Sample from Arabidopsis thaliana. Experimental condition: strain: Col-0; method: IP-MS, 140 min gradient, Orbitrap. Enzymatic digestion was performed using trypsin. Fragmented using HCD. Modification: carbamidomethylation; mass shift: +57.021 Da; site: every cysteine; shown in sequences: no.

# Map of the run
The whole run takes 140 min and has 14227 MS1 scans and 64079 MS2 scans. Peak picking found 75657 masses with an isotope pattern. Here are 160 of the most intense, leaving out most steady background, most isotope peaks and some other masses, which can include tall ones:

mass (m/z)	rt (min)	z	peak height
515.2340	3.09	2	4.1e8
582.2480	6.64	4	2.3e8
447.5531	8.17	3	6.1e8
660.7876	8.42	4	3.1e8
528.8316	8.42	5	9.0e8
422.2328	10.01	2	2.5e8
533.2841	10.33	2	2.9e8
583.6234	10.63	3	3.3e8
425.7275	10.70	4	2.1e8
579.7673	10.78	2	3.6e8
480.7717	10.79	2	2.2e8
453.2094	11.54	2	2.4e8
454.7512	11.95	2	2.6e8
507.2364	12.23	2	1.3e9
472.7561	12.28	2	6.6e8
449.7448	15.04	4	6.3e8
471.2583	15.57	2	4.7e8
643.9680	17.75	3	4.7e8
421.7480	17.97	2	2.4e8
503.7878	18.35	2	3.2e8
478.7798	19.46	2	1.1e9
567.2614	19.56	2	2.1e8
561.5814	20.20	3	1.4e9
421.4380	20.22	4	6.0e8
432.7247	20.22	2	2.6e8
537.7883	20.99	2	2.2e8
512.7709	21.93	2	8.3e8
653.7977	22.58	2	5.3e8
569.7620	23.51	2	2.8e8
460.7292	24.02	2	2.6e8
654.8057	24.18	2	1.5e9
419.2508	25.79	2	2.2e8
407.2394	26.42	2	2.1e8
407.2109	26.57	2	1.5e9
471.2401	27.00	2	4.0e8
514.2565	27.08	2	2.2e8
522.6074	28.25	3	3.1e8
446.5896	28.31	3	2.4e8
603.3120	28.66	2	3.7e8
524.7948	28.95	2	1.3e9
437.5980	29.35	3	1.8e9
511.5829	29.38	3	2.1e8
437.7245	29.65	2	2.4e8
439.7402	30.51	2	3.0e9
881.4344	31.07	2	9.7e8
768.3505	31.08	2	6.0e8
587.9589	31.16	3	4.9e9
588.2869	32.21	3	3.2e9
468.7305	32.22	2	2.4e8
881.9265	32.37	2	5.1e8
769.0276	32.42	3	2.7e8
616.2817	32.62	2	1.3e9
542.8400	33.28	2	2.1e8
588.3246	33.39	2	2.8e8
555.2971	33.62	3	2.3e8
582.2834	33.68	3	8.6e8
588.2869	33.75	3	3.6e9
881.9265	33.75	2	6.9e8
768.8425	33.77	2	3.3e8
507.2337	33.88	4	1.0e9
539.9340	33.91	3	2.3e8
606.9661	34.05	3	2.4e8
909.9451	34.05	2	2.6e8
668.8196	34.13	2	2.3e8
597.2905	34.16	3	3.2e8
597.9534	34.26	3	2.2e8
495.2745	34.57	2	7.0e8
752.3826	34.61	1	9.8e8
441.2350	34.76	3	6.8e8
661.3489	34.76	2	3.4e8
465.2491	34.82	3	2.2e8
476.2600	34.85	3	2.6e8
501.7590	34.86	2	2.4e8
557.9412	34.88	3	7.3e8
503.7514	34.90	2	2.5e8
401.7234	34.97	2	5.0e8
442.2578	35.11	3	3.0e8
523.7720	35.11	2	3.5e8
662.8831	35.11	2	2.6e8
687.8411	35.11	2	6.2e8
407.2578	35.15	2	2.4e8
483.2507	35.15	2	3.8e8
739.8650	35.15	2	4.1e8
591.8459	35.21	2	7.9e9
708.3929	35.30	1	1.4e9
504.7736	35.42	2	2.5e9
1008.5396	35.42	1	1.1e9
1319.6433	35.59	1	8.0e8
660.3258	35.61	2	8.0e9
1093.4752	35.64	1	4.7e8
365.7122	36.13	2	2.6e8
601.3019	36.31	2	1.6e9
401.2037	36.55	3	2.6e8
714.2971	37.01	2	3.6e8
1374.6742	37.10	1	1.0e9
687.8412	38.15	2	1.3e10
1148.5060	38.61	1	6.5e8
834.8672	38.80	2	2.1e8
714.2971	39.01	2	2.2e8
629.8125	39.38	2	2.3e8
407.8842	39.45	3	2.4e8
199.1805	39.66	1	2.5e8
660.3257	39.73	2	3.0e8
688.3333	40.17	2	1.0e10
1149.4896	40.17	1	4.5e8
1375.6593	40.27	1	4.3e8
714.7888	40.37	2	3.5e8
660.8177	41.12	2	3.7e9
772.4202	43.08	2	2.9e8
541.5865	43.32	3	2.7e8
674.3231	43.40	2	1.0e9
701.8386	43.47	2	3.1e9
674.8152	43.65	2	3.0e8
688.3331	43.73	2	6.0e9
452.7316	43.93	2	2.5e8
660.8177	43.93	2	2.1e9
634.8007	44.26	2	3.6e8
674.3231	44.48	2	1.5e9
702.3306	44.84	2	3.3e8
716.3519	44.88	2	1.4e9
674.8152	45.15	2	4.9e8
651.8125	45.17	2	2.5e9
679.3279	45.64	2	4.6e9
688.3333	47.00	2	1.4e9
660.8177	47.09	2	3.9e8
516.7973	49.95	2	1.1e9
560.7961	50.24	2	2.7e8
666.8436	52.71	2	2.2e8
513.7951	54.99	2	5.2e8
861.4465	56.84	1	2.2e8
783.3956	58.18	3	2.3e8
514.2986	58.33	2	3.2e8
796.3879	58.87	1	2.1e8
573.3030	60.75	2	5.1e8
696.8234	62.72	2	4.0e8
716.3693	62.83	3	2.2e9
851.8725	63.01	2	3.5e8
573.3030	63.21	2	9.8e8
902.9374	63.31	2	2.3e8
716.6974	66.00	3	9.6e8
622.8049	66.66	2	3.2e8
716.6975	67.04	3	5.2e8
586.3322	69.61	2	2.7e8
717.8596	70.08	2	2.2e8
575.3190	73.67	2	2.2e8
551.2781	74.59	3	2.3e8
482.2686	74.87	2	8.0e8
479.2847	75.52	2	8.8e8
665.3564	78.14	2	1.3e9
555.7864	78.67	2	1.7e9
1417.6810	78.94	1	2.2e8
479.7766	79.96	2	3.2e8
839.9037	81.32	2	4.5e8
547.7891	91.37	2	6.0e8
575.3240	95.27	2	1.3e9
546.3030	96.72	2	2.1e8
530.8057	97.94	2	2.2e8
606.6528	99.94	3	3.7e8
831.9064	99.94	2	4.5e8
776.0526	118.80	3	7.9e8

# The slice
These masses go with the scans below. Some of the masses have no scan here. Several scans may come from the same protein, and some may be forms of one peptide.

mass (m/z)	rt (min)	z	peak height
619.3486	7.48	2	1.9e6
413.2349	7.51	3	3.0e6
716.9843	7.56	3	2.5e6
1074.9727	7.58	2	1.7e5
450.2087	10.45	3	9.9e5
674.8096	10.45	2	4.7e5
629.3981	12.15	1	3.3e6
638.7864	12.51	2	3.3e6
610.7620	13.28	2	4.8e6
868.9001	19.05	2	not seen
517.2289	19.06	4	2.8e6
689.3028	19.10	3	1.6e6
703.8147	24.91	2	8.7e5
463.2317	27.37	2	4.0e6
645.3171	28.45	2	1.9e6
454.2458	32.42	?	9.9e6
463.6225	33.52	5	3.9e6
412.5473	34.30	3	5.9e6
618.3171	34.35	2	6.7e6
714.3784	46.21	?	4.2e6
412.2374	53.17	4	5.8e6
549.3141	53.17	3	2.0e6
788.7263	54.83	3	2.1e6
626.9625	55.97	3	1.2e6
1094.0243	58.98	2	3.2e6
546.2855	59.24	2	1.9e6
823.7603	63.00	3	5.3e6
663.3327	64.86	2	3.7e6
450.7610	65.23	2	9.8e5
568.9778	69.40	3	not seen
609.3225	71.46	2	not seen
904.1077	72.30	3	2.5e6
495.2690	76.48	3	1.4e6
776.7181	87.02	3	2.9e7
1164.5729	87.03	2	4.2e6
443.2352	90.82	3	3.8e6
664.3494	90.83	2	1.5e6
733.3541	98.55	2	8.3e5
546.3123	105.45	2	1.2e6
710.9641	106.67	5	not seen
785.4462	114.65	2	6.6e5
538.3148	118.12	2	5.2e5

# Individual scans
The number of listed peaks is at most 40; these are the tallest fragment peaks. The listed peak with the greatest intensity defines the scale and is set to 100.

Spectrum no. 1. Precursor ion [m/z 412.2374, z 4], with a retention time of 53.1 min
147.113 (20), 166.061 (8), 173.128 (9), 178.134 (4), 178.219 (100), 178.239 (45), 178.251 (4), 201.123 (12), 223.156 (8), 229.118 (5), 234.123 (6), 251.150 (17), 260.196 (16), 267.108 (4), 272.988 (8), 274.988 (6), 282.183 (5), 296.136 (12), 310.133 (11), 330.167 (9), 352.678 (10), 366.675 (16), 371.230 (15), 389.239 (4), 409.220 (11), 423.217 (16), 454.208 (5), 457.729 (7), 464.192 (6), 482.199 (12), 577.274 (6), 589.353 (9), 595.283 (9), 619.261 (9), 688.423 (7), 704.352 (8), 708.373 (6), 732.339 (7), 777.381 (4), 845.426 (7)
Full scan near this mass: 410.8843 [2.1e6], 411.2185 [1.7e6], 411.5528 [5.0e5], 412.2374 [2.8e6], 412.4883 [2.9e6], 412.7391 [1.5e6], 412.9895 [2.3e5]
Peak labels: 147.113 -> y1, 260.196 -> y2, 389.239 -> y3, 589.353 -> y5, 688.423 -> y6, 708.373 -> b7, 845.426 -> b8, 423.217 -> b8(2+), 371.230 -> y3-H2O, 330.167 -> int. TVE
Proposed sequence: LLHEASGHIVTVELK (98%)
Source protein: Small nuclear ribonucleoprotein SmD3b (SMD3B, Q9LM92)

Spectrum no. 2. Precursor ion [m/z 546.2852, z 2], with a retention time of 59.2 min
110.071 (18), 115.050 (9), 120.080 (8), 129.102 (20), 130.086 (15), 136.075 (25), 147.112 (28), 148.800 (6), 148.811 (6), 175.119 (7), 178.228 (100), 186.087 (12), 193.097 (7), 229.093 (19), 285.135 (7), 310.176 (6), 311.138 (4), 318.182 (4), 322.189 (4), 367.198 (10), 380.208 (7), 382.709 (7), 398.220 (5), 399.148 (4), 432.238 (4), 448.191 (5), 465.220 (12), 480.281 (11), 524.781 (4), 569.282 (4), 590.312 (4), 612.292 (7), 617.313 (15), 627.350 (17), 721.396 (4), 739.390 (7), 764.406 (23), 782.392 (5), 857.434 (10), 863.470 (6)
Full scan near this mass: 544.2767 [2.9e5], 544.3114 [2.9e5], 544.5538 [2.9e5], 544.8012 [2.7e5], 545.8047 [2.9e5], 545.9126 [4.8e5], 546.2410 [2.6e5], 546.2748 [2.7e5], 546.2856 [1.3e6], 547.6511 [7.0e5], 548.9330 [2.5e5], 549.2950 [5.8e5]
Peak labels: 147.112 -> y1, 310.176 -> y2, 367.198 -> y3, 480.281 -> y4, 627.350 -> y5, 764.406 -> y6, 382.709 -> y6(2+), 863.470 -> y7, 432.238 -> y7(2+), 115.050 -> b1, 229.093 -> b2, 465.220 -> b4, 612.292 -> b5, 782.392 -> b7, 129.102 -> y1-H2O, 130.086 -> y1-NH3, 311.138 -> b3-NH3, 448.191 -> b4-NH3, 285.135 -> int. HF, 318.182 -> int. FIG, 398.220 -> int. HFI, 110.071 -> imm H, 120.080 -> imm F, 136.075 -> imm Y
Proposed sequence: [Carbamyl]-ANVHFIGYK (85%)
Source protein: Histone deacetylase HDT2 (HDT2, Q56WH4)

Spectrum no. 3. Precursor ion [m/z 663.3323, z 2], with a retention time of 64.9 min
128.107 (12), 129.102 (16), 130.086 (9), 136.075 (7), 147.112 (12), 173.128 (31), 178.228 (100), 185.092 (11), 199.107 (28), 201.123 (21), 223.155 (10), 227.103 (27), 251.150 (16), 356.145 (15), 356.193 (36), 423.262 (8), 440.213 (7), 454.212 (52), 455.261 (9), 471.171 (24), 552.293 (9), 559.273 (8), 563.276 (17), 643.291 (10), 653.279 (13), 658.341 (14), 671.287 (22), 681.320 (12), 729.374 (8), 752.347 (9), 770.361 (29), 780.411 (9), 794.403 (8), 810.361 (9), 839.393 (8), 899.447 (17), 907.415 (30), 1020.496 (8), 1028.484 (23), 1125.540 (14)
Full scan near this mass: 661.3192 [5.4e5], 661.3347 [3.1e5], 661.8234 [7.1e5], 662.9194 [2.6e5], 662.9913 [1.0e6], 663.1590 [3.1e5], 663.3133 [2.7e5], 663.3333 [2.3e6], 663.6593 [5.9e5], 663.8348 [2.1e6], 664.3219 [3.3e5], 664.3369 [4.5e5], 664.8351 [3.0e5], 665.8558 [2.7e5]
Peak labels: 356.193 -> y3, 455.261 -> y4, 899.447 -> y8, 1028.484 -> y9, 1125.540 -> y10, 563.276 -> y10(2+), 201.123 -> b2, 671.287 -> b6, 653.279 -> b6-H2O, 173.128 -> a2, 643.291 -> a6, 356.145 -> int. PEE, 471.171 -> int. PEED
Proposed sequence: VTPEEDSLVHIS (99%)
Source protein: Histone deacetylase HDT2 (HDT2, Q56WH4)

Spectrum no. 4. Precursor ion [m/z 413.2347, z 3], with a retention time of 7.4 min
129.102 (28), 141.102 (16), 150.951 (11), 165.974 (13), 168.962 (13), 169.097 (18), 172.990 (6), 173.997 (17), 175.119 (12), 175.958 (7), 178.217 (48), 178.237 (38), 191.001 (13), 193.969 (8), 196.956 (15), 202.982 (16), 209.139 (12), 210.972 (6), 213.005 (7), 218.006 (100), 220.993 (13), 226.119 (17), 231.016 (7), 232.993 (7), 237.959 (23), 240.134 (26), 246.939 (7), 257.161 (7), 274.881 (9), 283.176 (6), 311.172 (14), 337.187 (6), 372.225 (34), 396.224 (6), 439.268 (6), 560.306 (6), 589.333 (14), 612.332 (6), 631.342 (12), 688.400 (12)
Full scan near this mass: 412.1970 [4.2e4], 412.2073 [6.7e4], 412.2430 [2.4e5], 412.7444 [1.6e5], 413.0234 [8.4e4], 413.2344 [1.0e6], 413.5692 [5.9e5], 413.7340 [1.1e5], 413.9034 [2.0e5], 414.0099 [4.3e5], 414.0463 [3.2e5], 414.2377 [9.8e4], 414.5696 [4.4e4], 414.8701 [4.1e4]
Peak labels: 372.225 -> y3, 560.306 -> y5, 631.342 -> y6, 439.268 -> b5, 129.102 -> y1-H2O, 257.161 -> y2-H2O
Proposed sequence: AKPAAAPASTPQK (90%)
Source protein: Histone deacetylase HDT2 (HDT2, Q56WH4)

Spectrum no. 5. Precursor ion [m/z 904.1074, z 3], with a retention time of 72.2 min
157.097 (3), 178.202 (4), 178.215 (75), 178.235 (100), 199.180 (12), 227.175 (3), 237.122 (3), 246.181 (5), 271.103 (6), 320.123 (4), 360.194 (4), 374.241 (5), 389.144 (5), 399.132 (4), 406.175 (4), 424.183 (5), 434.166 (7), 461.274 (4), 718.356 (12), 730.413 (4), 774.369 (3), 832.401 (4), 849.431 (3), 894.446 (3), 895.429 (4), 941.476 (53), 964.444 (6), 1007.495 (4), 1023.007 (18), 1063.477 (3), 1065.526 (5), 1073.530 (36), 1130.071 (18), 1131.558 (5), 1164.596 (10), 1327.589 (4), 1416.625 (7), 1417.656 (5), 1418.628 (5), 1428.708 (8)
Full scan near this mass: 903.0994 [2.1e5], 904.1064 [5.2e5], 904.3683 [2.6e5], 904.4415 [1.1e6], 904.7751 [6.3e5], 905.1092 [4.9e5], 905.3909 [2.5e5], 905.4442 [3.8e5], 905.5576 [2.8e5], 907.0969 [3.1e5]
Peak labels: 246.181 -> y2, 374.241 -> y4, 461.274 -> y5, 718.356 -> y7, 832.401 -> y8, 1063.477 -> y10, 1416.625 -> y13, 941.476 -> y17(2+), 1023.007 -> y18(2+), 1073.530 -> y19(2+), 1130.071 -> y20(2+), 271.103 -> b4-H2O, 434.166 -> b5-H2O, 1007.495 -> b10-H2O, 360.194 -> int. YPV
Proposed sequence: GGSSYITYPVLRPQQACNPCSGAVK (90%)
Source protein: Transmembrane protein (At5g38980, A0A654G6D2)

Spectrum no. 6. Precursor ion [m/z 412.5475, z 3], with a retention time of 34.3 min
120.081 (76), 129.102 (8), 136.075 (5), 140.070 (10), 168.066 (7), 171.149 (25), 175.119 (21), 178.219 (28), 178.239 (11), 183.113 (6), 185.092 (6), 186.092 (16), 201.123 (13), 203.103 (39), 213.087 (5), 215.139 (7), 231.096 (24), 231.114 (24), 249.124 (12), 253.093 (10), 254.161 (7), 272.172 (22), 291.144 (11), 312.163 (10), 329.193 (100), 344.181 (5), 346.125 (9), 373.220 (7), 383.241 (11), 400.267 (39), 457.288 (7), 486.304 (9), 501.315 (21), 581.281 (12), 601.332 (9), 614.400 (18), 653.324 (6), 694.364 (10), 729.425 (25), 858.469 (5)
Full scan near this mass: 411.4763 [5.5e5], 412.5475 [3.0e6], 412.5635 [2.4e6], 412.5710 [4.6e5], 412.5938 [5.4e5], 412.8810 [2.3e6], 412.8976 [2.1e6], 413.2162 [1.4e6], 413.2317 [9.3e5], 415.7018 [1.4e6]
Peak labels: 400.267 -> y3, 501.315 -> y4, 614.400 -> y5, 729.425 -> y6, 858.469 -> y7, 129.102 -> y1-H2O, 383.241 -> y3-NH3, 249.124 -> a2, 346.125 -> int. TED, 120.081 -> imm F
Proposed sequence: EFTEDLTPRK (99%)
Source protein: DEK domain-containing chromatin-associated protein 3 (DEK3, Q9SUA1)

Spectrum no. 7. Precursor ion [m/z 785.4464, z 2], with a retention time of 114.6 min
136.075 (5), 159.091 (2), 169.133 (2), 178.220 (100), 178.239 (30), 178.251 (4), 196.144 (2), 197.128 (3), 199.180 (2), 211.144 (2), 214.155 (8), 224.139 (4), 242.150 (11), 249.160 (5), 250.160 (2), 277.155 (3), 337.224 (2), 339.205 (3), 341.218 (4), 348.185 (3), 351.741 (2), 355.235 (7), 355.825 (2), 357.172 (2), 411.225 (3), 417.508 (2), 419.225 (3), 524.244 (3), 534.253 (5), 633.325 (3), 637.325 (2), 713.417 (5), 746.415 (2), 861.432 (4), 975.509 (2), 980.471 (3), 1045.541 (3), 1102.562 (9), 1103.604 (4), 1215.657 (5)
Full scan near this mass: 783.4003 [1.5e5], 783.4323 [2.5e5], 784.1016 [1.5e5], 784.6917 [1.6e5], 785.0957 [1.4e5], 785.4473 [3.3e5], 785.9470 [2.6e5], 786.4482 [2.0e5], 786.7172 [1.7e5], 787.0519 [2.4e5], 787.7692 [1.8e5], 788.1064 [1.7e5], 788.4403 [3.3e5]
Peak labels: 348.185 -> y3, 419.225 -> y4, 534.253 -> y5, 633.325 -> y6, 746.415 -> y7, 861.432 -> y8, 1045.541 -> y10, 1102.562 -> y11, 1215.657 -> y12, 242.150 -> b2, 355.235 -> b3, 224.139 -> b2-H2O, 337.224 -> b3-H2O, 214.155 -> a2
Proposed sequence: QLILGAIDLVDANSK (99%)
Source protein: 26S rRNA (cytosine-C(5))-methyltransferase NOP2B (NOP2B, Q8VYM6)

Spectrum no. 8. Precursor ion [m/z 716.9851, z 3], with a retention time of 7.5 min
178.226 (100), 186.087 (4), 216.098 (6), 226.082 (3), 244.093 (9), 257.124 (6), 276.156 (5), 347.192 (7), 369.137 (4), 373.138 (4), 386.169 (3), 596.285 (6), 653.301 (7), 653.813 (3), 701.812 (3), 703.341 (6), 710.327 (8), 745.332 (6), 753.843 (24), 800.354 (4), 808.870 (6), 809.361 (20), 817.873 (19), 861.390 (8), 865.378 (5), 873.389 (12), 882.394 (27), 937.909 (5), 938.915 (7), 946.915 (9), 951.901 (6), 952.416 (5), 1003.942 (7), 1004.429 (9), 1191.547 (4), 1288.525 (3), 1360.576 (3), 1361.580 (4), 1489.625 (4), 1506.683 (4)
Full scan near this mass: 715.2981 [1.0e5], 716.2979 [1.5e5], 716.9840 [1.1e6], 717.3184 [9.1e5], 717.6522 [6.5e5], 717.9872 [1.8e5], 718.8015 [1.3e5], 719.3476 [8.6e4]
Peak labels: 276.156 -> y2, 347.192 -> y3, 861.390 -> y9, 1191.547 -> y12, 596.285 -> y12(2+), 653.301 -> y13(2+), 710.327 -> y14(2+), 1506.683 -> y15, 753.843 -> y15(2+), 817.873 -> y16(2+), 882.394 -> y17(2+), 946.915 -> y18(2+), 1003.942 -> y19(2+), 257.124 -> b3, 386.169 -> b4, 701.812 -> y14-NH3(2+), 745.332 -> y15-NH3(2+), 808.870 -> y16-H2O(2+), 809.361 -> y16-NH3(2+), 873.389 -> y17-H2O(2+), 937.909 -> y18-H2O(2+), 369.137 -> b4-NH3, 186.087 -> int. AN, 216.098 -> int. QS, 226.082 -> int. NE-H2O, 244.093 -> int. NE, 373.138 -> int. NEE
Proposed sequence: AANEEQSNNSSRPSGSGEAEK (99%)
Source protein: Lysine-specific demethylase JMJ27 (JMJ27, Q8VYB9)

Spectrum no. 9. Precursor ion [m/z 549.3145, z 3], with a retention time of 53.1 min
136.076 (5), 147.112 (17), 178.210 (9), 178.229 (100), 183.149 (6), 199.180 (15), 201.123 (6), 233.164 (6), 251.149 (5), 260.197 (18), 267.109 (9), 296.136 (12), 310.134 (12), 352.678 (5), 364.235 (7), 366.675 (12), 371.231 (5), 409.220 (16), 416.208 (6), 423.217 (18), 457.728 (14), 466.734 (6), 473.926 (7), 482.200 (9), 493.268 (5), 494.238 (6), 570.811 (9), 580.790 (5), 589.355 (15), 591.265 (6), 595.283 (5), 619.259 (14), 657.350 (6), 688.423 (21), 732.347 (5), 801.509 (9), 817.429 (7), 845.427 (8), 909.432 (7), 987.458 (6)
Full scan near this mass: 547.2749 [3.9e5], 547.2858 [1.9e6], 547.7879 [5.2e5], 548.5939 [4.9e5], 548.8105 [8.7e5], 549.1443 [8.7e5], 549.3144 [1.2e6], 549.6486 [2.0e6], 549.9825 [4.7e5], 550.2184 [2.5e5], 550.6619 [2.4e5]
Same neutral mass as scan 1, in a different charge state and at about the same time. Recurring here: that scan's b8, b8(2+), y1, y2, y5 and y6.
Peak labels: 147.112 -> y1, 260.197 -> y2, 589.355 -> y5, 688.423 -> y6, 801.509 -> y7, 473.926 -> y13(3+), 364.235 -> b3, 845.427 -> b8, 423.217 -> b8(2+), 371.231 -> y3-H2O, 570.811 -> b11-H2O(2+), 199.180 -> a2, 817.429 -> a8
Proposed sequence: LLHEASGHIVTVELK (99%)
Source protein: Small nuclear ribonucleoprotein SmD3b (SMD3B, Q9LM92)

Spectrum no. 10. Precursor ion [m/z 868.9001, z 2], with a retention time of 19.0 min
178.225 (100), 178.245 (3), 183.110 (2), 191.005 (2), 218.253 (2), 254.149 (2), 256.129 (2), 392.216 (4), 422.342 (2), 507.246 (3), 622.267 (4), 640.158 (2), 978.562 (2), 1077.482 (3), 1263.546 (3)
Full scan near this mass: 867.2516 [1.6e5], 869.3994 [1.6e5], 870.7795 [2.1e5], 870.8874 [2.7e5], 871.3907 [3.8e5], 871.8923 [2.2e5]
Peak labels: 392.216 -> y4, 507.246 -> y5, 622.267 -> y6, 1077.482 -> y11, 1263.546 -> y13, 183.110 -> b2-H2O, 254.149 -> b3-H2O
Proposed sequence: VTATTADGNNAVDDGTSK (90%)
Source protein: Protein MOS2 (MOS2, Q9C801)

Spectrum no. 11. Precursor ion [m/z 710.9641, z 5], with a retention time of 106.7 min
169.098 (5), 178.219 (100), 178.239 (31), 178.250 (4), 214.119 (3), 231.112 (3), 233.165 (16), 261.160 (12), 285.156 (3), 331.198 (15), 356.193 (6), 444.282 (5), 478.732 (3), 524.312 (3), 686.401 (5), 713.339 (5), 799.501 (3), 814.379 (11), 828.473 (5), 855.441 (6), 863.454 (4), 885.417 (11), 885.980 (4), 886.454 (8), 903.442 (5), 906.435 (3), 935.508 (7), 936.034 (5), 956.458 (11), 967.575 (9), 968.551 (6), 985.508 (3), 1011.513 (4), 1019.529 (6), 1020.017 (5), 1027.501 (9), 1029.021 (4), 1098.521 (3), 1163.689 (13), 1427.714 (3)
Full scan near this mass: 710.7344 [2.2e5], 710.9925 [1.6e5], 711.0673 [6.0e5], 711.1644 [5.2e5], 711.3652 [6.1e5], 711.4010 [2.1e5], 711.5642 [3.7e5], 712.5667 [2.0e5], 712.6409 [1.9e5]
Peak labels: 713.339 -> y7, 814.379 -> y8, 885.417 -> y9, 956.458 -> y10, 478.732 -> y10(2+), 1027.501 -> y11, 1098.521 -> y12, 855.441 -> b7, 1019.529 -> b19-H2O(2+), 1020.017 -> b19-NH3(2+)
Proposed sequence: LLHTFENISSESSKPAINSIAAAAAAAATSAGHADR (60%)
Source protein: Protein TOPLESS (TPL, Q94AI7), if the peptide is right

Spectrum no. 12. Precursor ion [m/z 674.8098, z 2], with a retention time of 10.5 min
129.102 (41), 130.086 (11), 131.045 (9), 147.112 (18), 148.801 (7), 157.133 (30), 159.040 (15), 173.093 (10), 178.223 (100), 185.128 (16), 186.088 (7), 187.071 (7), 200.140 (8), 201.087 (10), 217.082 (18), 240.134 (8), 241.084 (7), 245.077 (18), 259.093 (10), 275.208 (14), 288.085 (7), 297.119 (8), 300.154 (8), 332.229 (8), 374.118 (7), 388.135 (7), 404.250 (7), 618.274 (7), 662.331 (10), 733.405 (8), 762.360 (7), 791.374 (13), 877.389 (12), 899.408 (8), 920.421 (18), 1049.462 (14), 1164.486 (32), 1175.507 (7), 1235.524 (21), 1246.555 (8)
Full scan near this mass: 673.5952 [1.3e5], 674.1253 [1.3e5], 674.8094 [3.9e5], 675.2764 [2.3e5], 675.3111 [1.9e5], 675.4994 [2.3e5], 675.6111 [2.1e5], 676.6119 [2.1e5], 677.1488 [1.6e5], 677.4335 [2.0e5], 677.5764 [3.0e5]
Peak labels: 147.112 -> y1, 275.208 -> y2, 404.250 -> y3, 662.331 -> y5, 791.374 -> y6, 920.421 -> y7, 1049.462 -> y8, 1164.486 -> y9, 1235.524 -> y10, 185.128 -> b2, 300.154 -> b3, 129.102 -> y1-H2O, 130.086 -> y1-NH3, 157.133 -> a2, 374.118 -> int. DEE, 388.135 -> int. EEE
Proposed sequence: LADEEEEEEKK (99%)
Source protein: DEK domain-containing chromatin-associated protein 3 (DEK3, Q9SUA1)

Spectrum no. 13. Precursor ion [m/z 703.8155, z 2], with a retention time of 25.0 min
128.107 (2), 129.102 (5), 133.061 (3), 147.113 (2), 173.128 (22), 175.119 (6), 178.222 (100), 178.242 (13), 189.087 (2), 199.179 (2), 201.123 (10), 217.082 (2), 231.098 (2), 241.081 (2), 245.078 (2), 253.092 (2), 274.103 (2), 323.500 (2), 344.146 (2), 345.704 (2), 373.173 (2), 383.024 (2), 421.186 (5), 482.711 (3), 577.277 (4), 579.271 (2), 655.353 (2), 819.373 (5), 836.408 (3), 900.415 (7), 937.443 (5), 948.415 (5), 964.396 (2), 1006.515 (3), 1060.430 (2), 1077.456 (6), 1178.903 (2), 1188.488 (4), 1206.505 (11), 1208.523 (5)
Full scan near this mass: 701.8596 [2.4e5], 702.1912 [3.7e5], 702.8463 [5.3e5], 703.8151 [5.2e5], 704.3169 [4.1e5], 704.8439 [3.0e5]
Peak labels: 175.119 -> y1, 421.186 -> y3, 577.277 -> y5, 819.373 -> y7, 948.415 -> y8, 1077.456 -> y9, 1206.505 -> y10, 201.123 -> b2, 1060.430 -> y9-NH3, 1188.488 -> y10-H2O, 173.128 -> a2
Proposed sequence: TVEEENQGVMDR (99%)
Source protein: Dehydrin ERD10 (ERD10, P42759)

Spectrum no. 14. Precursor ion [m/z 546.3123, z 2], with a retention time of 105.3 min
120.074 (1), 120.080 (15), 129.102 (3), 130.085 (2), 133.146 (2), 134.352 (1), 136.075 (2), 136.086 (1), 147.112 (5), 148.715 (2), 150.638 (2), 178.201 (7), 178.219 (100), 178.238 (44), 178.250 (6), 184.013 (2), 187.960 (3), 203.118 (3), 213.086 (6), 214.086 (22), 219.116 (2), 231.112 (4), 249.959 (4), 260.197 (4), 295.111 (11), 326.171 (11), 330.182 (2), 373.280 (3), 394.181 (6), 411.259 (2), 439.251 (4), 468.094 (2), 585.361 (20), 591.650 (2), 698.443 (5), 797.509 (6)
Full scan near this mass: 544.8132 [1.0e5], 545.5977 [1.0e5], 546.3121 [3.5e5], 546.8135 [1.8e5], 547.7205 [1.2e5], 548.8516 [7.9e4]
Peak labels: 147.112 -> y1, 260.197 -> y2, 373.280 -> y3, 585.361 -> y5, 698.443 -> y6, 797.509 -> y7, 295.111 -> b2, 394.181 -> b3, 129.102 -> y1-H2O, 130.085 -> y1-NH3, 231.112 -> b2-CH4SO, 330.182 -> b3-CH4SO, 326.171 -> int. IPD, 120.080 -> imm F
Proposed sequence: FM[Oxidation]VIPDILK (99%)
Source protein: Small nuclear ribonucleoprotein SmD3b (SMD3B, Q9LM92)

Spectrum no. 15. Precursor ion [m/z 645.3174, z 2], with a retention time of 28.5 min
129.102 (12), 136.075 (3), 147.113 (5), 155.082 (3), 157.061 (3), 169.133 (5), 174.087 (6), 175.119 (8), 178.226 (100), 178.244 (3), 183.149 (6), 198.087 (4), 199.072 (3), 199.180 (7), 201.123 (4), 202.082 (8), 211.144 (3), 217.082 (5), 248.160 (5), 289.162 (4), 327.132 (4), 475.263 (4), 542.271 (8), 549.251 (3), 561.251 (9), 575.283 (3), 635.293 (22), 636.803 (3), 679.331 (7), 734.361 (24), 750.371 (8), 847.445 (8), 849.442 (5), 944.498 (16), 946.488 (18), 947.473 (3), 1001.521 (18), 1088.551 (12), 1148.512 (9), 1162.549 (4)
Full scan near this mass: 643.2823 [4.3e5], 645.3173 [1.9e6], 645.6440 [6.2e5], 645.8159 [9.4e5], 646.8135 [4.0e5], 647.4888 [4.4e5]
Peak labels: 175.119 -> y1, 289.162 -> y2, 475.263 -> y4, 635.293 -> y5, 734.361 -> y6, 847.445 -> y7, 944.498 -> y8, 1001.521 -> y9, 1088.551 -> y10, 202.082 -> b2, 174.087 -> a2, 636.803 -> prec-NH3(2+)
Proposed sequence: NSSGPIVCSVNR (99%)
Source protein: Protein EMBRYONIC FLOWER 1 (EMF1, Q9LYD9)

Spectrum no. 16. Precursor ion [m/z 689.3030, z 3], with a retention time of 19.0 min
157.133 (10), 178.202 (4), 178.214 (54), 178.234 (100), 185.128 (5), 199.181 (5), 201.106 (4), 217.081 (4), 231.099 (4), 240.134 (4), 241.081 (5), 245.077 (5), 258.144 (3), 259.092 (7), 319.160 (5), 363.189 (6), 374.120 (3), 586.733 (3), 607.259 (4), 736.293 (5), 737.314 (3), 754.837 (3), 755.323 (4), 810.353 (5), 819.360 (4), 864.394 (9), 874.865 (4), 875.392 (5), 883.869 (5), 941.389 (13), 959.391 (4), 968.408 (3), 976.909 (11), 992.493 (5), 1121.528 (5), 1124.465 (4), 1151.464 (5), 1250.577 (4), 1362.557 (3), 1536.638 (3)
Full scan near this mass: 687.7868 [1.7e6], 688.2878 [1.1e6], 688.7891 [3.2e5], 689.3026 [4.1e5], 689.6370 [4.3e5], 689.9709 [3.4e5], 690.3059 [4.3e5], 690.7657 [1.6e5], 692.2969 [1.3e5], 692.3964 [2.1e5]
Relative to scan 12, the neutral mass is about 717.28 Da heavier. Recurring here: that scan's b2. Moved by the same mass: that scan's y1 to 864.394 (y7 here), y2 to 992.493 (y8 here), y3 to 1121.528 (y9 here).
Peak labels: 363.189 -> y3, 607.259 -> y5, 736.293 -> y6, 864.394 -> y7, 992.493 -> y8, 1121.528 -> y9, 1250.577 -> y10, 754.837 -> y12(2+), 819.360 -> y13(2+), 883.869 -> y14(2+), 941.389 -> y15(2+), 976.909 -> y16(2+), 185.128 -> b2, 258.144 -> y2-H2O, 231.099 -> y4-NH3(2+), 810.353 -> y13-H2O(2+), 874.865 -> y14-H2O(2+), 968.408 -> y16-NH3(2+), 157.133 -> a2, 374.120 -> int. DEE
Proposed sequence: LADEEEEEEKKEEDSEK (99%)
Source protein: DEK domain-containing chromatin-associated protein 3 (DEK3, Q9SUA1)

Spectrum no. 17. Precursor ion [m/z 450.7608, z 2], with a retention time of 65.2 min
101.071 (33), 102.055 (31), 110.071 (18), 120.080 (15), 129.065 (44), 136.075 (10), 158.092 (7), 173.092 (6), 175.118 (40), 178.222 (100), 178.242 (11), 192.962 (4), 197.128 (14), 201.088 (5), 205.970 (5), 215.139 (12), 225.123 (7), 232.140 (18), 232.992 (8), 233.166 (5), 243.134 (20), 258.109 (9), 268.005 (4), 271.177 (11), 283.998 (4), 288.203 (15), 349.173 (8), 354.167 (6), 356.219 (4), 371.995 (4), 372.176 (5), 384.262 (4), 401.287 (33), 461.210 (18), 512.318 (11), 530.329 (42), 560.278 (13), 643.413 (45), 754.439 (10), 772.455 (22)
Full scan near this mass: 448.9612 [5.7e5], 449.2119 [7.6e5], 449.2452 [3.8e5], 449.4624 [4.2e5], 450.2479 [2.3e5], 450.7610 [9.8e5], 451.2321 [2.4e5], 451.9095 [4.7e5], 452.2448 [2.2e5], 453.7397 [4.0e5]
Peak labels: 175.118 -> y1, 288.203 -> y2, 401.287 -> y3, 530.329 -> y4, 643.413 -> y5, 772.455 -> y6, 258.109 -> b2, 158.092 -> y1-NH3, 271.177 -> y2-NH3, 384.262 -> y3-NH3, 512.318 -> y4-H2O, 754.439 -> y6-H2O, 354.167 -> b3-NH3, 101.071 -> a1, 215.139 -> int. EI-CO, 225.123 -> int. EI-H2O, 243.134 -> int. EI, 356.219 -> int. IEI, 372.176 -> int. EIE, 102.055 -> imm E
Proposed sequence: QEIEILR (99%)
Source protein: Serine/threonine-protein kinase TIO (TIO, Q2QAV0)

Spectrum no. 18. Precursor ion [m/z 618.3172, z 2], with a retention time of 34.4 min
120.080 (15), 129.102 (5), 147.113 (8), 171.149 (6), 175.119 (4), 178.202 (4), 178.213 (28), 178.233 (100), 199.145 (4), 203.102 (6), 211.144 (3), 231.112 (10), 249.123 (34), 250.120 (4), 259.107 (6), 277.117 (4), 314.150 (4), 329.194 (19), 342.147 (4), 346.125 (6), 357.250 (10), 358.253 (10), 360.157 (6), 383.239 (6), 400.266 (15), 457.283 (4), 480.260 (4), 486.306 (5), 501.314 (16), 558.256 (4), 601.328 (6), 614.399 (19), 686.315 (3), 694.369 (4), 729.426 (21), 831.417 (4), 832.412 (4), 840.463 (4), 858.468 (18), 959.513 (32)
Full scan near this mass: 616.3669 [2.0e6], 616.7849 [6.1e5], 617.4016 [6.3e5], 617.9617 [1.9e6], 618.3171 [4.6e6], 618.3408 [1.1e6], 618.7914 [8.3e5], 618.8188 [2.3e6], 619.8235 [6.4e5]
The same neutral mass as scan 6, in a different charge state and at about the same time. Shared peaks include that scan's y3, y4, y5, y6 and y7.
Peak labels: 147.113 -> y1, 400.266 -> y3, 501.314 -> y4, 614.399 -> y5, 729.426 -> y6, 858.468 -> y7, 959.513 -> y8, 480.260 -> y8(2+), 277.117 -> b2, 129.102 -> y1-H2O, 383.239 -> y3-NH3, 840.463 -> y7-H2O, 259.107 -> b2-H2O, 360.157 -> b3-H2O, 249.123 -> a2, 346.125 -> int. TED, 120.080 -> imm F
Proposed sequence: EFTEDLTPRK (99%)
Source protein: DEK domain-containing chromatin-associated protein 3 (DEK3, Q9SUA1)

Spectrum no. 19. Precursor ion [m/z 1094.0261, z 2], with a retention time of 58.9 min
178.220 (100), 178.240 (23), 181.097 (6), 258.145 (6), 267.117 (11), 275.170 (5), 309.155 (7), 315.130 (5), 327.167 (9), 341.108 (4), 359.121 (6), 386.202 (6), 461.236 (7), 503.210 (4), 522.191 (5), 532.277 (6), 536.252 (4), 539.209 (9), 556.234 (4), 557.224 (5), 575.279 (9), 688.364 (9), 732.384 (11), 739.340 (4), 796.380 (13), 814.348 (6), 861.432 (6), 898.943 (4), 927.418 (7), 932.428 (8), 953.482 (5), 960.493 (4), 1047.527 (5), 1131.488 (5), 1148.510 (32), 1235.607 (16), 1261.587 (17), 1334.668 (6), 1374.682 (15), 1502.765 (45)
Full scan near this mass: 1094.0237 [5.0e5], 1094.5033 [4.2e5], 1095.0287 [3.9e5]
Peak labels: 275.170 -> y2, 532.277 -> y4, 732.384 -> y6, 861.432 -> y7, 960.493 -> y8, 1047.527 -> y9, 1235.607 -> y11, 1334.668 -> y12, 1502.765 -> y14, 359.121 -> b3, 557.224 -> b5, 258.145 -> y2-NH3, 386.202 -> y3-H2O, 341.108 -> b3-H2O, 539.209 -> b5-H2O, 309.155 -> int. PTQ-H2O, 327.167 -> int. PTQ
Proposed sequence: EDNPTQPAVSTSVESIQEQK (99%)
Source protein: Lysine-specific demethylase JMJ27 (JMJ27, Q8VYB9)

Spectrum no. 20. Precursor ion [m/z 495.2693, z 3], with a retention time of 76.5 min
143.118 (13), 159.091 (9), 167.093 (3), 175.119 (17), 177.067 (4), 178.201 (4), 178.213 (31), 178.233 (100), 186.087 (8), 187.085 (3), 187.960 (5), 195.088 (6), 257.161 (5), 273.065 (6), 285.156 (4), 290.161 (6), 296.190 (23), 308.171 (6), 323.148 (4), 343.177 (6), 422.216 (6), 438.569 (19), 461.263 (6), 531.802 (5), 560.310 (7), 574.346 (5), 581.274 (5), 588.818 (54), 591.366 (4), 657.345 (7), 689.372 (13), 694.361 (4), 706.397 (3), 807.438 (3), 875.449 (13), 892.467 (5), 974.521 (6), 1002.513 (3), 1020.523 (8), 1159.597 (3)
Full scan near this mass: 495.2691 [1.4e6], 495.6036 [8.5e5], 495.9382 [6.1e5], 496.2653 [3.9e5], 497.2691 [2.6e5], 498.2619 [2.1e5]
Peak labels: 175.119 -> y1, 591.366 -> y4, 296.190 -> y4(2+), 706.397 -> y5, 892.467 -> y6, 531.802 -> y8(2+), 560.310 -> y9(2+), 588.818 -> y10(2+), 657.345 -> y11(2+), 438.569 -> y11(3+), 308.171 -> b3, 422.216 -> b5, 461.263 -> y3-NH3, 574.346 -> y4-NH3, 689.372 -> y5-NH3, 875.449 -> y6-NH3, 974.521 -> y7-NH3, 1159.597 -> y10-NH3, 290.161 -> b3-H2O, 143.118 -> a2, 167.093 -> int. HG-CO, 186.087 -> int. GGA, 195.088 -> int. HG, 285.156 -> int. GGAV, 323.148 -> int. HGGA, 159.091 -> imm W
Proposed sequence: AVHGGAVWDIFRR (99%)
Source protein: Lysine-specific demethylase JMJ27 (JMJ27, Q8VYB9)

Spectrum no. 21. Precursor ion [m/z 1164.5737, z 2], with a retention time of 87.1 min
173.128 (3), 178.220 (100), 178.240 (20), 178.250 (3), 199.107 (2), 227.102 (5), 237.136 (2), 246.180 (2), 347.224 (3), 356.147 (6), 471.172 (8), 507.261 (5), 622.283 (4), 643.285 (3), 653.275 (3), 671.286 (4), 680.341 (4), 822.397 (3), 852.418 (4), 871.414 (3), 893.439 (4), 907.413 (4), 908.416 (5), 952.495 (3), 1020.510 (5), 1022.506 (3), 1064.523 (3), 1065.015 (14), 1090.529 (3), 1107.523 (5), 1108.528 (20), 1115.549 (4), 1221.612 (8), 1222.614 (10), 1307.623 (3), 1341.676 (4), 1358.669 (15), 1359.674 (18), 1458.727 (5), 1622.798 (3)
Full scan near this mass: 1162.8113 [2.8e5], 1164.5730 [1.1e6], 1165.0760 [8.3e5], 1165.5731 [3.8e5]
Against scan 3, this peptide measures about 1002.48 Da heavier. The peaks in common include scan 3's b6. Shifted by that mass, divided by the ion's charge: scan 3's y3 to 1358.669 (y12 here), y10(2+) to 1064.523 (y19(2+) here).
Peak labels: 246.180 -> y2, 347.224 -> y3, 507.261 -> y4, 622.283 -> y5, 822.397 -> y7, 893.439 -> y8, 1108.528 -> y10, 1221.612 -> y11, 1358.669 -> y12, 1064.523 -> y19(2+), 671.286 -> b6, 871.414 -> b8, 1107.523 -> b10, 1307.623 -> b12, 1090.529 -> y10-H2O, 653.275 -> b6-H2O, 173.128 -> a2, 356.147 -> int. PEE, 471.172 -> int. PEED, 1222.614 -> y11 isotope, 1359.674 -> y12 isotope
Proposed sequence: VTPEEDSLVHISQASLDCTVK (99%)
Source protein: Histone deacetylase HDT2 (HDT2, Q56WH4)

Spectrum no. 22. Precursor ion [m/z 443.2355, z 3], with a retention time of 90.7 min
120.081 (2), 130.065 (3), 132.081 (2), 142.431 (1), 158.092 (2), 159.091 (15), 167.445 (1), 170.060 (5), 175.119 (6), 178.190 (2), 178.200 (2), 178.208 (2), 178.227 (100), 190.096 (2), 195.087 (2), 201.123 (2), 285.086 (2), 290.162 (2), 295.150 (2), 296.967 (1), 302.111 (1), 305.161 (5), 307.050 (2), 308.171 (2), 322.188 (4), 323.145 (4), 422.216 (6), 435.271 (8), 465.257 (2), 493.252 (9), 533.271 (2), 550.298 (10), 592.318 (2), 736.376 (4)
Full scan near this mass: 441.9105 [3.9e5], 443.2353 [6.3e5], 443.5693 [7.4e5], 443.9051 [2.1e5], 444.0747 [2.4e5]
Compared with scan 20, the neutral mass is about 156.10 Da lighter. Recurring here: scan 20's b3, b5 and y1. Moved by the same mass: scan 20's y4 to 435.271 (y3 here), y5 to 550.298 (y4 here), y6 to 736.376 (y5 here).
Peak labels: 175.119 -> y1, 322.188 -> y2, 435.271 -> y3, 550.298 -> y4, 736.376 -> y5, 308.171 -> b3, 422.216 -> b5, 493.252 -> b6, 592.318 -> b7, 158.092 -> y1-NH3, 305.161 -> y2-NH3, 533.271 -> y4-NH3, 290.162 -> b3-H2O, 465.257 -> a6, 323.145 -> int. HGGA, 120.081 -> imm F, 159.091 -> imm W
Proposed sequence: AVHGGAVWDIFR (99%)
Source protein: Lysine-specific demethylase JMJ27 (JMJ27, Q8VYB9)

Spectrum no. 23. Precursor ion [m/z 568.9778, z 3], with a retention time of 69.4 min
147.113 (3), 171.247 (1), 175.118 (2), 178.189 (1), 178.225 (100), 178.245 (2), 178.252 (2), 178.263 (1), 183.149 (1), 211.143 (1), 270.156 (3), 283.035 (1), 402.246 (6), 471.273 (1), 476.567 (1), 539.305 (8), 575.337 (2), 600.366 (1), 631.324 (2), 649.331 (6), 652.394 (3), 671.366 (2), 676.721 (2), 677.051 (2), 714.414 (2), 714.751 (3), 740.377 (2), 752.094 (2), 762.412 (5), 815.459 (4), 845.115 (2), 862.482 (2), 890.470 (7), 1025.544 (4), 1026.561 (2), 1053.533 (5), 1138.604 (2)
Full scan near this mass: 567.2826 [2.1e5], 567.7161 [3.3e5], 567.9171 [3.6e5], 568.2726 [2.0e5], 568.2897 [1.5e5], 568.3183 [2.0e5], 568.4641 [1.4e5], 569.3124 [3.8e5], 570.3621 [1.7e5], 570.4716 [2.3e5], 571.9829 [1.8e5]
Peak labels: 175.118 -> y1, 402.246 -> y4, 539.305 -> y5, 270.156 -> y5(2+), 652.394 -> y6, 815.459 -> y7, 649.331 -> b5, 762.412 -> b6, 890.470 -> b7, 1053.533 -> b8, 631.324 -> b5-H2O, 862.482 -> a7, 1025.544 -> a8
Proposed sequence: RIEYSLQYIHGIGR (99%)
Source protein: Small ribosomal subunit protein uS13c (RPS13, P42732)

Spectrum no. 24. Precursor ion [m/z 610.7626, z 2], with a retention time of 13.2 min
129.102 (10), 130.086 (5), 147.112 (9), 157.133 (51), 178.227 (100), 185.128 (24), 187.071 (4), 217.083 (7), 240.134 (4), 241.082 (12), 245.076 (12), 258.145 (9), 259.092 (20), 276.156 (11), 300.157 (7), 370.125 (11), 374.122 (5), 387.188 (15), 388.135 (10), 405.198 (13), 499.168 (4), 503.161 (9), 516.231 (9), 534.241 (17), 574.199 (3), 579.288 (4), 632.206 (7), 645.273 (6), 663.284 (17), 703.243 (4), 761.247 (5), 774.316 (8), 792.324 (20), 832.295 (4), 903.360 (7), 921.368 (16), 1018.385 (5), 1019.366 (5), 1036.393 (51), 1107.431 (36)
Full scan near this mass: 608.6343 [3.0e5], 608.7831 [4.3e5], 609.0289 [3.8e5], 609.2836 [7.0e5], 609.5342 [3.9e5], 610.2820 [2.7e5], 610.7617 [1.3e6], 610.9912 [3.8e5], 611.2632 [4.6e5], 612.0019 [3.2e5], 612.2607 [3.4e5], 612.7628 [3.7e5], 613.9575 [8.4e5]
Compared with scan 12, the neutral mass is about 128.09 Da lighter. The peaks in common include that scan's b2, b3 and y1. Shifted by that mass: scan 12's y3 to 276.156 (y2 here), y5 to 534.241 (y4 here), y6 to 663.284 (y5 here), y7 to 792.324 (y6 here), y8 to 921.368 (y7 here).
Peak labels: 147.112 -> y1, 276.156 -> y2, 405.198 -> y3, 534.241 -> y4, 663.284 -> y5, 792.324 -> y6, 921.368 -> y7, 1036.393 -> y8, 1107.431 -> y9, 185.128 -> b2, 300.157 -> b3, 129.102 -> y1-H2O, 130.086 -> y1-NH3, 258.145 -> y2-H2O, 387.188 -> y3-H2O, 516.231 -> y4-H2O, 645.273 -> y5-H2O, 774.316 -> y6-H2O, 903.360 -> y7-H2O, 1018.385 -> y8-H2O, 1019.366 -> y8-NH3, 157.133 -> a2, 187.071 -> int. AD, 217.083 -> int. DE-CO, 241.082 -> int. EE-H2O, 245.076 -> int. DE, 259.092 -> int. EE, 370.125 -> int. EEE-H2O, 374.122 -> int. DEE, 388.135 -> int. EEE, 503.161 -> int. DEEE
Proposed sequence: LADEEEEEEK (99%)
Source protein: DEK domain-containing chromatin-associated protein 3 (DEK3, Q9SUA1)

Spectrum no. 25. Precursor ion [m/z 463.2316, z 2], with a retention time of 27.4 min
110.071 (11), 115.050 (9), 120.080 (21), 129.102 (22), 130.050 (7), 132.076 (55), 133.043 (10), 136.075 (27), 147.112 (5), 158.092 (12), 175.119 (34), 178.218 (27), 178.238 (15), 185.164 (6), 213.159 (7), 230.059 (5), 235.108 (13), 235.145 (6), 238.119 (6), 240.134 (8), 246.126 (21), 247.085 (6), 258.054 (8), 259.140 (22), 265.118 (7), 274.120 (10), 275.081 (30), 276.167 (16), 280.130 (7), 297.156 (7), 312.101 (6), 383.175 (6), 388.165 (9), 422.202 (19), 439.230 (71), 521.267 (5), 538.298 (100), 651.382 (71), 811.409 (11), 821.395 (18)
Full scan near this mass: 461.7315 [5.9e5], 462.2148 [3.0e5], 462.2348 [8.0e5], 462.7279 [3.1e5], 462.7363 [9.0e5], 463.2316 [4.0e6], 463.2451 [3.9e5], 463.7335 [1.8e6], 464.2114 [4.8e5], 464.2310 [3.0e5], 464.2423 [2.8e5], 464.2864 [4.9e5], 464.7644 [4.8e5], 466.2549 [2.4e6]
Peak labels: 175.119 -> y1, 276.167 -> y2, 439.230 -> y3, 538.298 -> y4, 651.382 -> y5, 811.409 -> y6, 275.081 -> b2, 388.165 -> b3, 158.092 -> y1-NH3, 259.140 -> y2-NH3, 422.202 -> y3-NH3, 521.267 -> y4-NH3, 258.054 -> b2-NH3, 247.085 -> a2, 185.164 -> int. LV-CO, 213.159 -> int. LV, 246.126 -> int. CL-CO, 265.118 -> int. YT, 274.120 -> int. CL, 133.043 -> imm C(cam), 136.075 -> imm Y
Proposed sequence: NCLVYTR (99%)
Source protein: Transmembrane protein (At5g38980, A0A654G6D2)

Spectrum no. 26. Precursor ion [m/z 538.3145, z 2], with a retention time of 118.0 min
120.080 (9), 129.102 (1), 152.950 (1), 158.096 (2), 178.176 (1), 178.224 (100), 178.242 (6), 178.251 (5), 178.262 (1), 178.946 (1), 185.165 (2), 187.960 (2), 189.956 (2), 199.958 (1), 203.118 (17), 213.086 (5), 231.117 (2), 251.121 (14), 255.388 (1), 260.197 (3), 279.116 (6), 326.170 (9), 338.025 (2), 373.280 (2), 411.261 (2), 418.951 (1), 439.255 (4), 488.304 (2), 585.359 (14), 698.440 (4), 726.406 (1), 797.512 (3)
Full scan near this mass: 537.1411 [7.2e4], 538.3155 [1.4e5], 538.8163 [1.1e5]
Compared with scan 14, this peptide measures about 16.00 Da lighter. Shared peaks include scan 14's y2, y3, y5, y6 and y7. Moved by the same mass: scan 14's b2 to 279.116.
Peak labels: 260.197 -> y2, 373.280 -> y3, 488.304 -> y4, 585.359 -> y5, 698.440 -> y6, 797.512 -> y7, 279.116 -> b2, 129.102 -> y1-H2O, 251.121 -> a2, 326.170 -> int. IPD, 439.255 -> int. IPDI, 120.080 -> imm F
Proposed sequence: FMVIPDILK (99%)
Source protein: Small nuclear ribonucleoprotein SmD3b (SMD3B, Q9LM92)

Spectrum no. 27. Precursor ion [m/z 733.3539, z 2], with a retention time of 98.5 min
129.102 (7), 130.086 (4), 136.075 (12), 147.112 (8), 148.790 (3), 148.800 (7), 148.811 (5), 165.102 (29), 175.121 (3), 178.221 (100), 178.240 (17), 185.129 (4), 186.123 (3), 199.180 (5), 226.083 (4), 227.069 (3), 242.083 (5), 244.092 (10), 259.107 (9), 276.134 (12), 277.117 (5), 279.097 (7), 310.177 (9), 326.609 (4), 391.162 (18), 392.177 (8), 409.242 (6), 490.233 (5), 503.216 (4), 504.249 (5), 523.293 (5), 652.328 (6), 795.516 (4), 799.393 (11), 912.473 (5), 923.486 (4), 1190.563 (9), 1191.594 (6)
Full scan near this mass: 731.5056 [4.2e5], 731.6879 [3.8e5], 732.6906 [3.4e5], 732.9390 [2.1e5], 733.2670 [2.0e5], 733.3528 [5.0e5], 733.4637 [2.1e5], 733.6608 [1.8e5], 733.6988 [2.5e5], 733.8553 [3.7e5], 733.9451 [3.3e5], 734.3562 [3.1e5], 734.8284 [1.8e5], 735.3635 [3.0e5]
Peak labels: 147.112 -> y1, 310.177 -> y2, 409.242 -> y3, 523.293 -> y4, 652.328 -> y5, 799.393 -> y6, 912.473 -> y7, 1190.563 -> y9, 276.134 -> b2, 391.162 -> b3, 129.102 -> y1-H2O, 130.086 -> y1-NH3, 259.107 -> b2-NH3, 392.177 -> int. DYL, 136.075 -> imm Y
Proposed sequence: FQDYLFENVYK (99%)
Source protein: Uncharacterized protein (C24_LOCUS13173, A0A5S9XDM0)

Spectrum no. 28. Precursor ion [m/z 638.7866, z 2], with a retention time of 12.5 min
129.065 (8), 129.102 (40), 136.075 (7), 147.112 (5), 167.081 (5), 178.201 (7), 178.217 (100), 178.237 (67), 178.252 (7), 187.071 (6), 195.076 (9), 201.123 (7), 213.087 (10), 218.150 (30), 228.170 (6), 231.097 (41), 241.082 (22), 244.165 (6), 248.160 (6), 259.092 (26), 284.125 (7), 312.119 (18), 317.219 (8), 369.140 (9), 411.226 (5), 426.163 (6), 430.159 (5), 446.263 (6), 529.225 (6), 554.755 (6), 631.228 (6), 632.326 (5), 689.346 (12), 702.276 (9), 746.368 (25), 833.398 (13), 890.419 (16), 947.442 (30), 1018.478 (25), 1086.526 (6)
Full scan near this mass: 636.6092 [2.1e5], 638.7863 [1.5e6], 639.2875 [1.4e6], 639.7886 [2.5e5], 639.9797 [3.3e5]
Peak labels: 218.150 -> y2, 317.219 -> y3, 446.263 -> y4, 632.326 -> y6, 689.346 -> y7, 746.368 -> y8, 833.398 -> y9, 890.419 -> y10, 947.442 -> y11, 1018.478 -> y12, 259.092 -> b2, 702.276 -> b9, 201.123 -> y2-NH3, 241.082 -> b2-H2O, 312.119 -> b3-H2O, 369.140 -> b4-H2O, 426.163 -> b5-H2O, 231.097 -> a2, 129.065 -> int. AG, 187.071 -> int. GE, 228.170 -> int. VK
Proposed sequence: EEAGGSGGGEEVKA (99%)
Source protein: DEK domain-containing chromatin-associated protein 3 (DEK3, Q9SUA1)

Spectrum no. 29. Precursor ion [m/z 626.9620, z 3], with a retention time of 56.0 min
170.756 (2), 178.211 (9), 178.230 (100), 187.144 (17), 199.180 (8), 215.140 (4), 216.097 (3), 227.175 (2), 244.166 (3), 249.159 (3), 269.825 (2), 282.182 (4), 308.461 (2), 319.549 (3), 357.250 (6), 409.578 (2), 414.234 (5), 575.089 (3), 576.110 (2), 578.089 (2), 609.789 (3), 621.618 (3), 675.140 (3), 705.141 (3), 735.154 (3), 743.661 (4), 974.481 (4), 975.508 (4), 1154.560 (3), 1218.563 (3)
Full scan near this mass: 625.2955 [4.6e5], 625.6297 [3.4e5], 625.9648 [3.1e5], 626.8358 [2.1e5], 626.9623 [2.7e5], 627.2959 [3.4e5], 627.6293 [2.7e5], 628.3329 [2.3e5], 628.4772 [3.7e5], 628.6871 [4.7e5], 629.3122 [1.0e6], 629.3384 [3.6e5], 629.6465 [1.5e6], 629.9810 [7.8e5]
Peak labels: 357.250 -> y3, 974.481 -> y8, 1218.563 -> y10, 609.789 -> y10(2+), 215.140 -> b2, 187.144 -> a2
Proposed sequence: TLSQGSSPM[Oxidation]SMDFHPIK (65%) or TLSQGSSPMSM[Oxidation]DFHPIK (5%)
The site of the modification is ambiguous.
Source protein: Protein TOPLESS (TPL, Q94AI7) (or a close relative), if the peptide is right

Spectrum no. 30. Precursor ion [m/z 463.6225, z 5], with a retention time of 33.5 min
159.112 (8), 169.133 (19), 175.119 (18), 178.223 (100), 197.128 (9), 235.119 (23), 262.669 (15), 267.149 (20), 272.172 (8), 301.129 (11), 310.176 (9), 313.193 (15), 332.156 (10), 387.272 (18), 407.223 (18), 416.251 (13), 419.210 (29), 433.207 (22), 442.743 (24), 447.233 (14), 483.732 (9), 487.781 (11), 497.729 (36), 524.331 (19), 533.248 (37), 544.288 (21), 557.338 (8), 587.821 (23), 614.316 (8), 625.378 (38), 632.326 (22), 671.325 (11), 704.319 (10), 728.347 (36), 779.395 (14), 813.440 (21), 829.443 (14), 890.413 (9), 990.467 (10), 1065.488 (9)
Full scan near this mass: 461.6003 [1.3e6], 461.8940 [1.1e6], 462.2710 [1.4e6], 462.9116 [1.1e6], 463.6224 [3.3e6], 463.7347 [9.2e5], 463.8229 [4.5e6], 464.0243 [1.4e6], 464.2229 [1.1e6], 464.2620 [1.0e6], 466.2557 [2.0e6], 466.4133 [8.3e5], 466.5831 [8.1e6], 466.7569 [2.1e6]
Peak labels: 310.176 -> y2, 447.233 -> y3, 544.288 -> y4, 704.319 -> y5, 890.413 -> y7, 671.325 -> b5, 728.347 -> b6, 433.207 -> b7(2+), 497.729 -> b8(2+), 332.156 -> b8(3+), 1065.488 -> b9, 533.248 -> b9(2+)
Proposed sequence: RHTFEGHEAPVYSVCPHYK (99%)
Source protein: Protein TOPLESS (TPL, Q94AI7)

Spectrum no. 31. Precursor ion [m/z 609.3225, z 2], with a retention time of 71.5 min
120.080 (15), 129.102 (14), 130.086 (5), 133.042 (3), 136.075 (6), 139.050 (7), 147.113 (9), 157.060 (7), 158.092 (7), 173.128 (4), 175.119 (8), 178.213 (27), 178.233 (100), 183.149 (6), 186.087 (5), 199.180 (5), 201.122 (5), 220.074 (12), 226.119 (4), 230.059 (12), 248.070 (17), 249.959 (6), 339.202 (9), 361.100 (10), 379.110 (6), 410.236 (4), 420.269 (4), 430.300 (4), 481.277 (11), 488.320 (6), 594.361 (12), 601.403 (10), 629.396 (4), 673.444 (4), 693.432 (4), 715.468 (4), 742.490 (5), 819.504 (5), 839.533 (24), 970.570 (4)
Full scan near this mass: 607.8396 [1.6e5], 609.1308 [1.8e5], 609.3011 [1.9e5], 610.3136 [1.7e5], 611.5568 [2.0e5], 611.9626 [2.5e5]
Peak labels: 147.113 -> y1, 430.300 -> y4, 629.396 -> y6, 742.490 -> y7, 839.533 -> y8, 420.269 -> y8(2+), 970.570 -> y9, 248.070 -> b2, 379.110 -> b3, 129.102 -> y1-H2O, 130.086 -> y1-NH3, 230.059 -> b2-H2O, 361.100 -> b3-H2O, 133.042 -> a1, 220.074 -> a2, 339.202 -> int. PLQ, 410.236 -> int. PLQA, 481.277 -> int. PLQAA, 594.361 -> int. PLQAAL
Proposed sequence: CSMPLQAALVK (99%)
Source protein: Protein TOPLESS (TPL, Q94AI7) (or a close relative)

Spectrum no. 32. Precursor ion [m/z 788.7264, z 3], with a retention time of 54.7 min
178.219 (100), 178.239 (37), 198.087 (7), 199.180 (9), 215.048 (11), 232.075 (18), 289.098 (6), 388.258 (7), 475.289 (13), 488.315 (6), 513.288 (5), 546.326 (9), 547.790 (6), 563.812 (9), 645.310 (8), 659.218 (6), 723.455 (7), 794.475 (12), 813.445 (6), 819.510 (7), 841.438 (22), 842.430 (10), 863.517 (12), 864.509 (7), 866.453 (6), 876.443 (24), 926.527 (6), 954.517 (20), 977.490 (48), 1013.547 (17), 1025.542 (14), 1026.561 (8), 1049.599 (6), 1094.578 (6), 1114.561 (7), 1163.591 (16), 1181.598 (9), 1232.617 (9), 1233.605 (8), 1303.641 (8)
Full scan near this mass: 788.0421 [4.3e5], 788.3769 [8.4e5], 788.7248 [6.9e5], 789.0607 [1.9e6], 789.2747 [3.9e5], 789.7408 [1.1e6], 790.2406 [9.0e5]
Peak labels: no assignments
Proposed sequence: not identified

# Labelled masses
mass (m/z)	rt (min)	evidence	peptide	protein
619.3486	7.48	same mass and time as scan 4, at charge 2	AKPAAAPASTPQK	HDT2
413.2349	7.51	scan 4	AKPAAAPASTPQK	HDT2
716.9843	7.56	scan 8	AANEEQSNNSSRPSGSGEAEK	JMJ27
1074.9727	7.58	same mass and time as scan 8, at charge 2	AANEEQSNNSSRPSGSGEAEK	JMJ27
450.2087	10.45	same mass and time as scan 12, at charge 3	LADEEEEEEKK	DEK3
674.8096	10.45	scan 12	LADEEEEEEKK	DEK3
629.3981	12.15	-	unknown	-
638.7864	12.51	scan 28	EEAGGSGGGEEVKA	DEK3
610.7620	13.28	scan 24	LADEEEEEEK	DEK3
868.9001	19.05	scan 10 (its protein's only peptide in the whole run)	VTATTADGNNAVDDGTSK	MOS2 (rests on one peptide)
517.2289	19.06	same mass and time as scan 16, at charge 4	LADEEEEEEKKEEDSEK	DEK3
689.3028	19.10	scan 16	LADEEEEEEKKEEDSEK	DEK3
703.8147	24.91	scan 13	TVEEENQGVMDR	ERD10
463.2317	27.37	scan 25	NCLVYTR	Transmembrane protein (A0A654G6D2)
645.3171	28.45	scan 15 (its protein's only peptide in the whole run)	NSSGPIVCSVNR	EMF1 (rests on one peptide)
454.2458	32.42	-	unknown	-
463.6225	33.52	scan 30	RHTFEGHEAPVYSVCPHYK	TPL
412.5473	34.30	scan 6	EFTEDLTPRK	DEK3
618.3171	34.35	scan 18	EFTEDLTPRK	DEK3
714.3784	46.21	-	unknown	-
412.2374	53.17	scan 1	LLHEASGHIVTVELK	SMD3B
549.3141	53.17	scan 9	LLHEASGHIVTVELK	SMD3B
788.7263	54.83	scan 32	unknown	-
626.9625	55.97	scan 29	TLSQGSSPM[Oxidation]SMDFHPIK (uncertain)	TPL (or a close relative), if the peptide is right
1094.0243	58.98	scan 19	EDNPTQPAVSTSVESIQEQK	JMJ27
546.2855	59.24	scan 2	[Carbamyl]-ANVHFIGYK	HDT2
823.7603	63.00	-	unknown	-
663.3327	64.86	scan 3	VTPEEDSLVHIS	HDT2
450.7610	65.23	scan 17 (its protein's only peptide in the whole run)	QEIEILR	TIO (rests on one peptide)
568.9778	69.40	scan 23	RIEYSLQYIHGIGR	RPS13
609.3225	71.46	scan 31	CSMPLQAALVK	TPL (or a close relative)
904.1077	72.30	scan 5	GGSSYITYPVLRPQQACNPCSGAVK	Transmembrane protein (A0A654G6D2)
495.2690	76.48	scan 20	AVHGGAVWDIFRR	JMJ27
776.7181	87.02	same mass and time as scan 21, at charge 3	VTPEEDSLVHISQASLDCTVK	HDT2
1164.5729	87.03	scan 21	VTPEEDSLVHISQASLDCTVK	HDT2
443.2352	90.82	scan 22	AVHGGAVWDIFR	JMJ27
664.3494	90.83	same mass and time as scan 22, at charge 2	AVHGGAVWDIFR	JMJ27
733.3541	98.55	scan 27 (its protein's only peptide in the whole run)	FQDYLFENVYK	Uncharacterized protein (A0A5S9XDM0) (rests on one peptide)
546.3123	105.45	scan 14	FM[Oxidation]VIPDILK	SMD3B
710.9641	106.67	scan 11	LLHTFENISSESSKPAINSIAAAAAAAATSAGHADR (uncertain)	TPL, if the peptide is right
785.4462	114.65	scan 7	QLILGAIDLVDANSK	NOP2B
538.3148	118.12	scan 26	FMVIPDILK	SMD3B

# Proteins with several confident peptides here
- Scans 1, 9, 14 and 26: 2 peptides of Small nuclear ribonucleoprotein SmD3b (SMD3B, Q9LM92). These scans cover residues 11-25 and 72-80 of its 131 residues.
- Scans 2, 3, 4 and 21: 4 peptides of Histone deacetylase HDT2 (HDT2, Q56WH4). These scans cover residues 16-36, 84-92 and 225-237 of its 306 residues.
- Scans 5 and 25: 2 peptides of Transmembrane protein (At5g38980, A0A654G6D2). These scans cover residues 48-72 and 78-84 of its 92 residues.
- Scans 6, 12, 16, 18, 24 and 28: 5 peptides of DEK domain-containing chromatin-associated protein 3 (DEK3, Q9SUA1). These scans cover residues 710-719 and 733-763 of its 763 residues.
- Scans 8, 19, 20 and 22: 4 peptides of Lysine-specific demethylase JMJ27 (JMJ27, Q8VYB9). These scans cover residues 618-638, 644-663 and 680-692 of its 840 residues.
- Scans 30 and 31: 2 peptides of Protein TOPLESS (TPL, Q94AI7). These scans cover residues 404-414 and 499-517 of its 1131 residues. 1 of the peptides could also come from a close relative. Scans 11 and 29 may belong here too.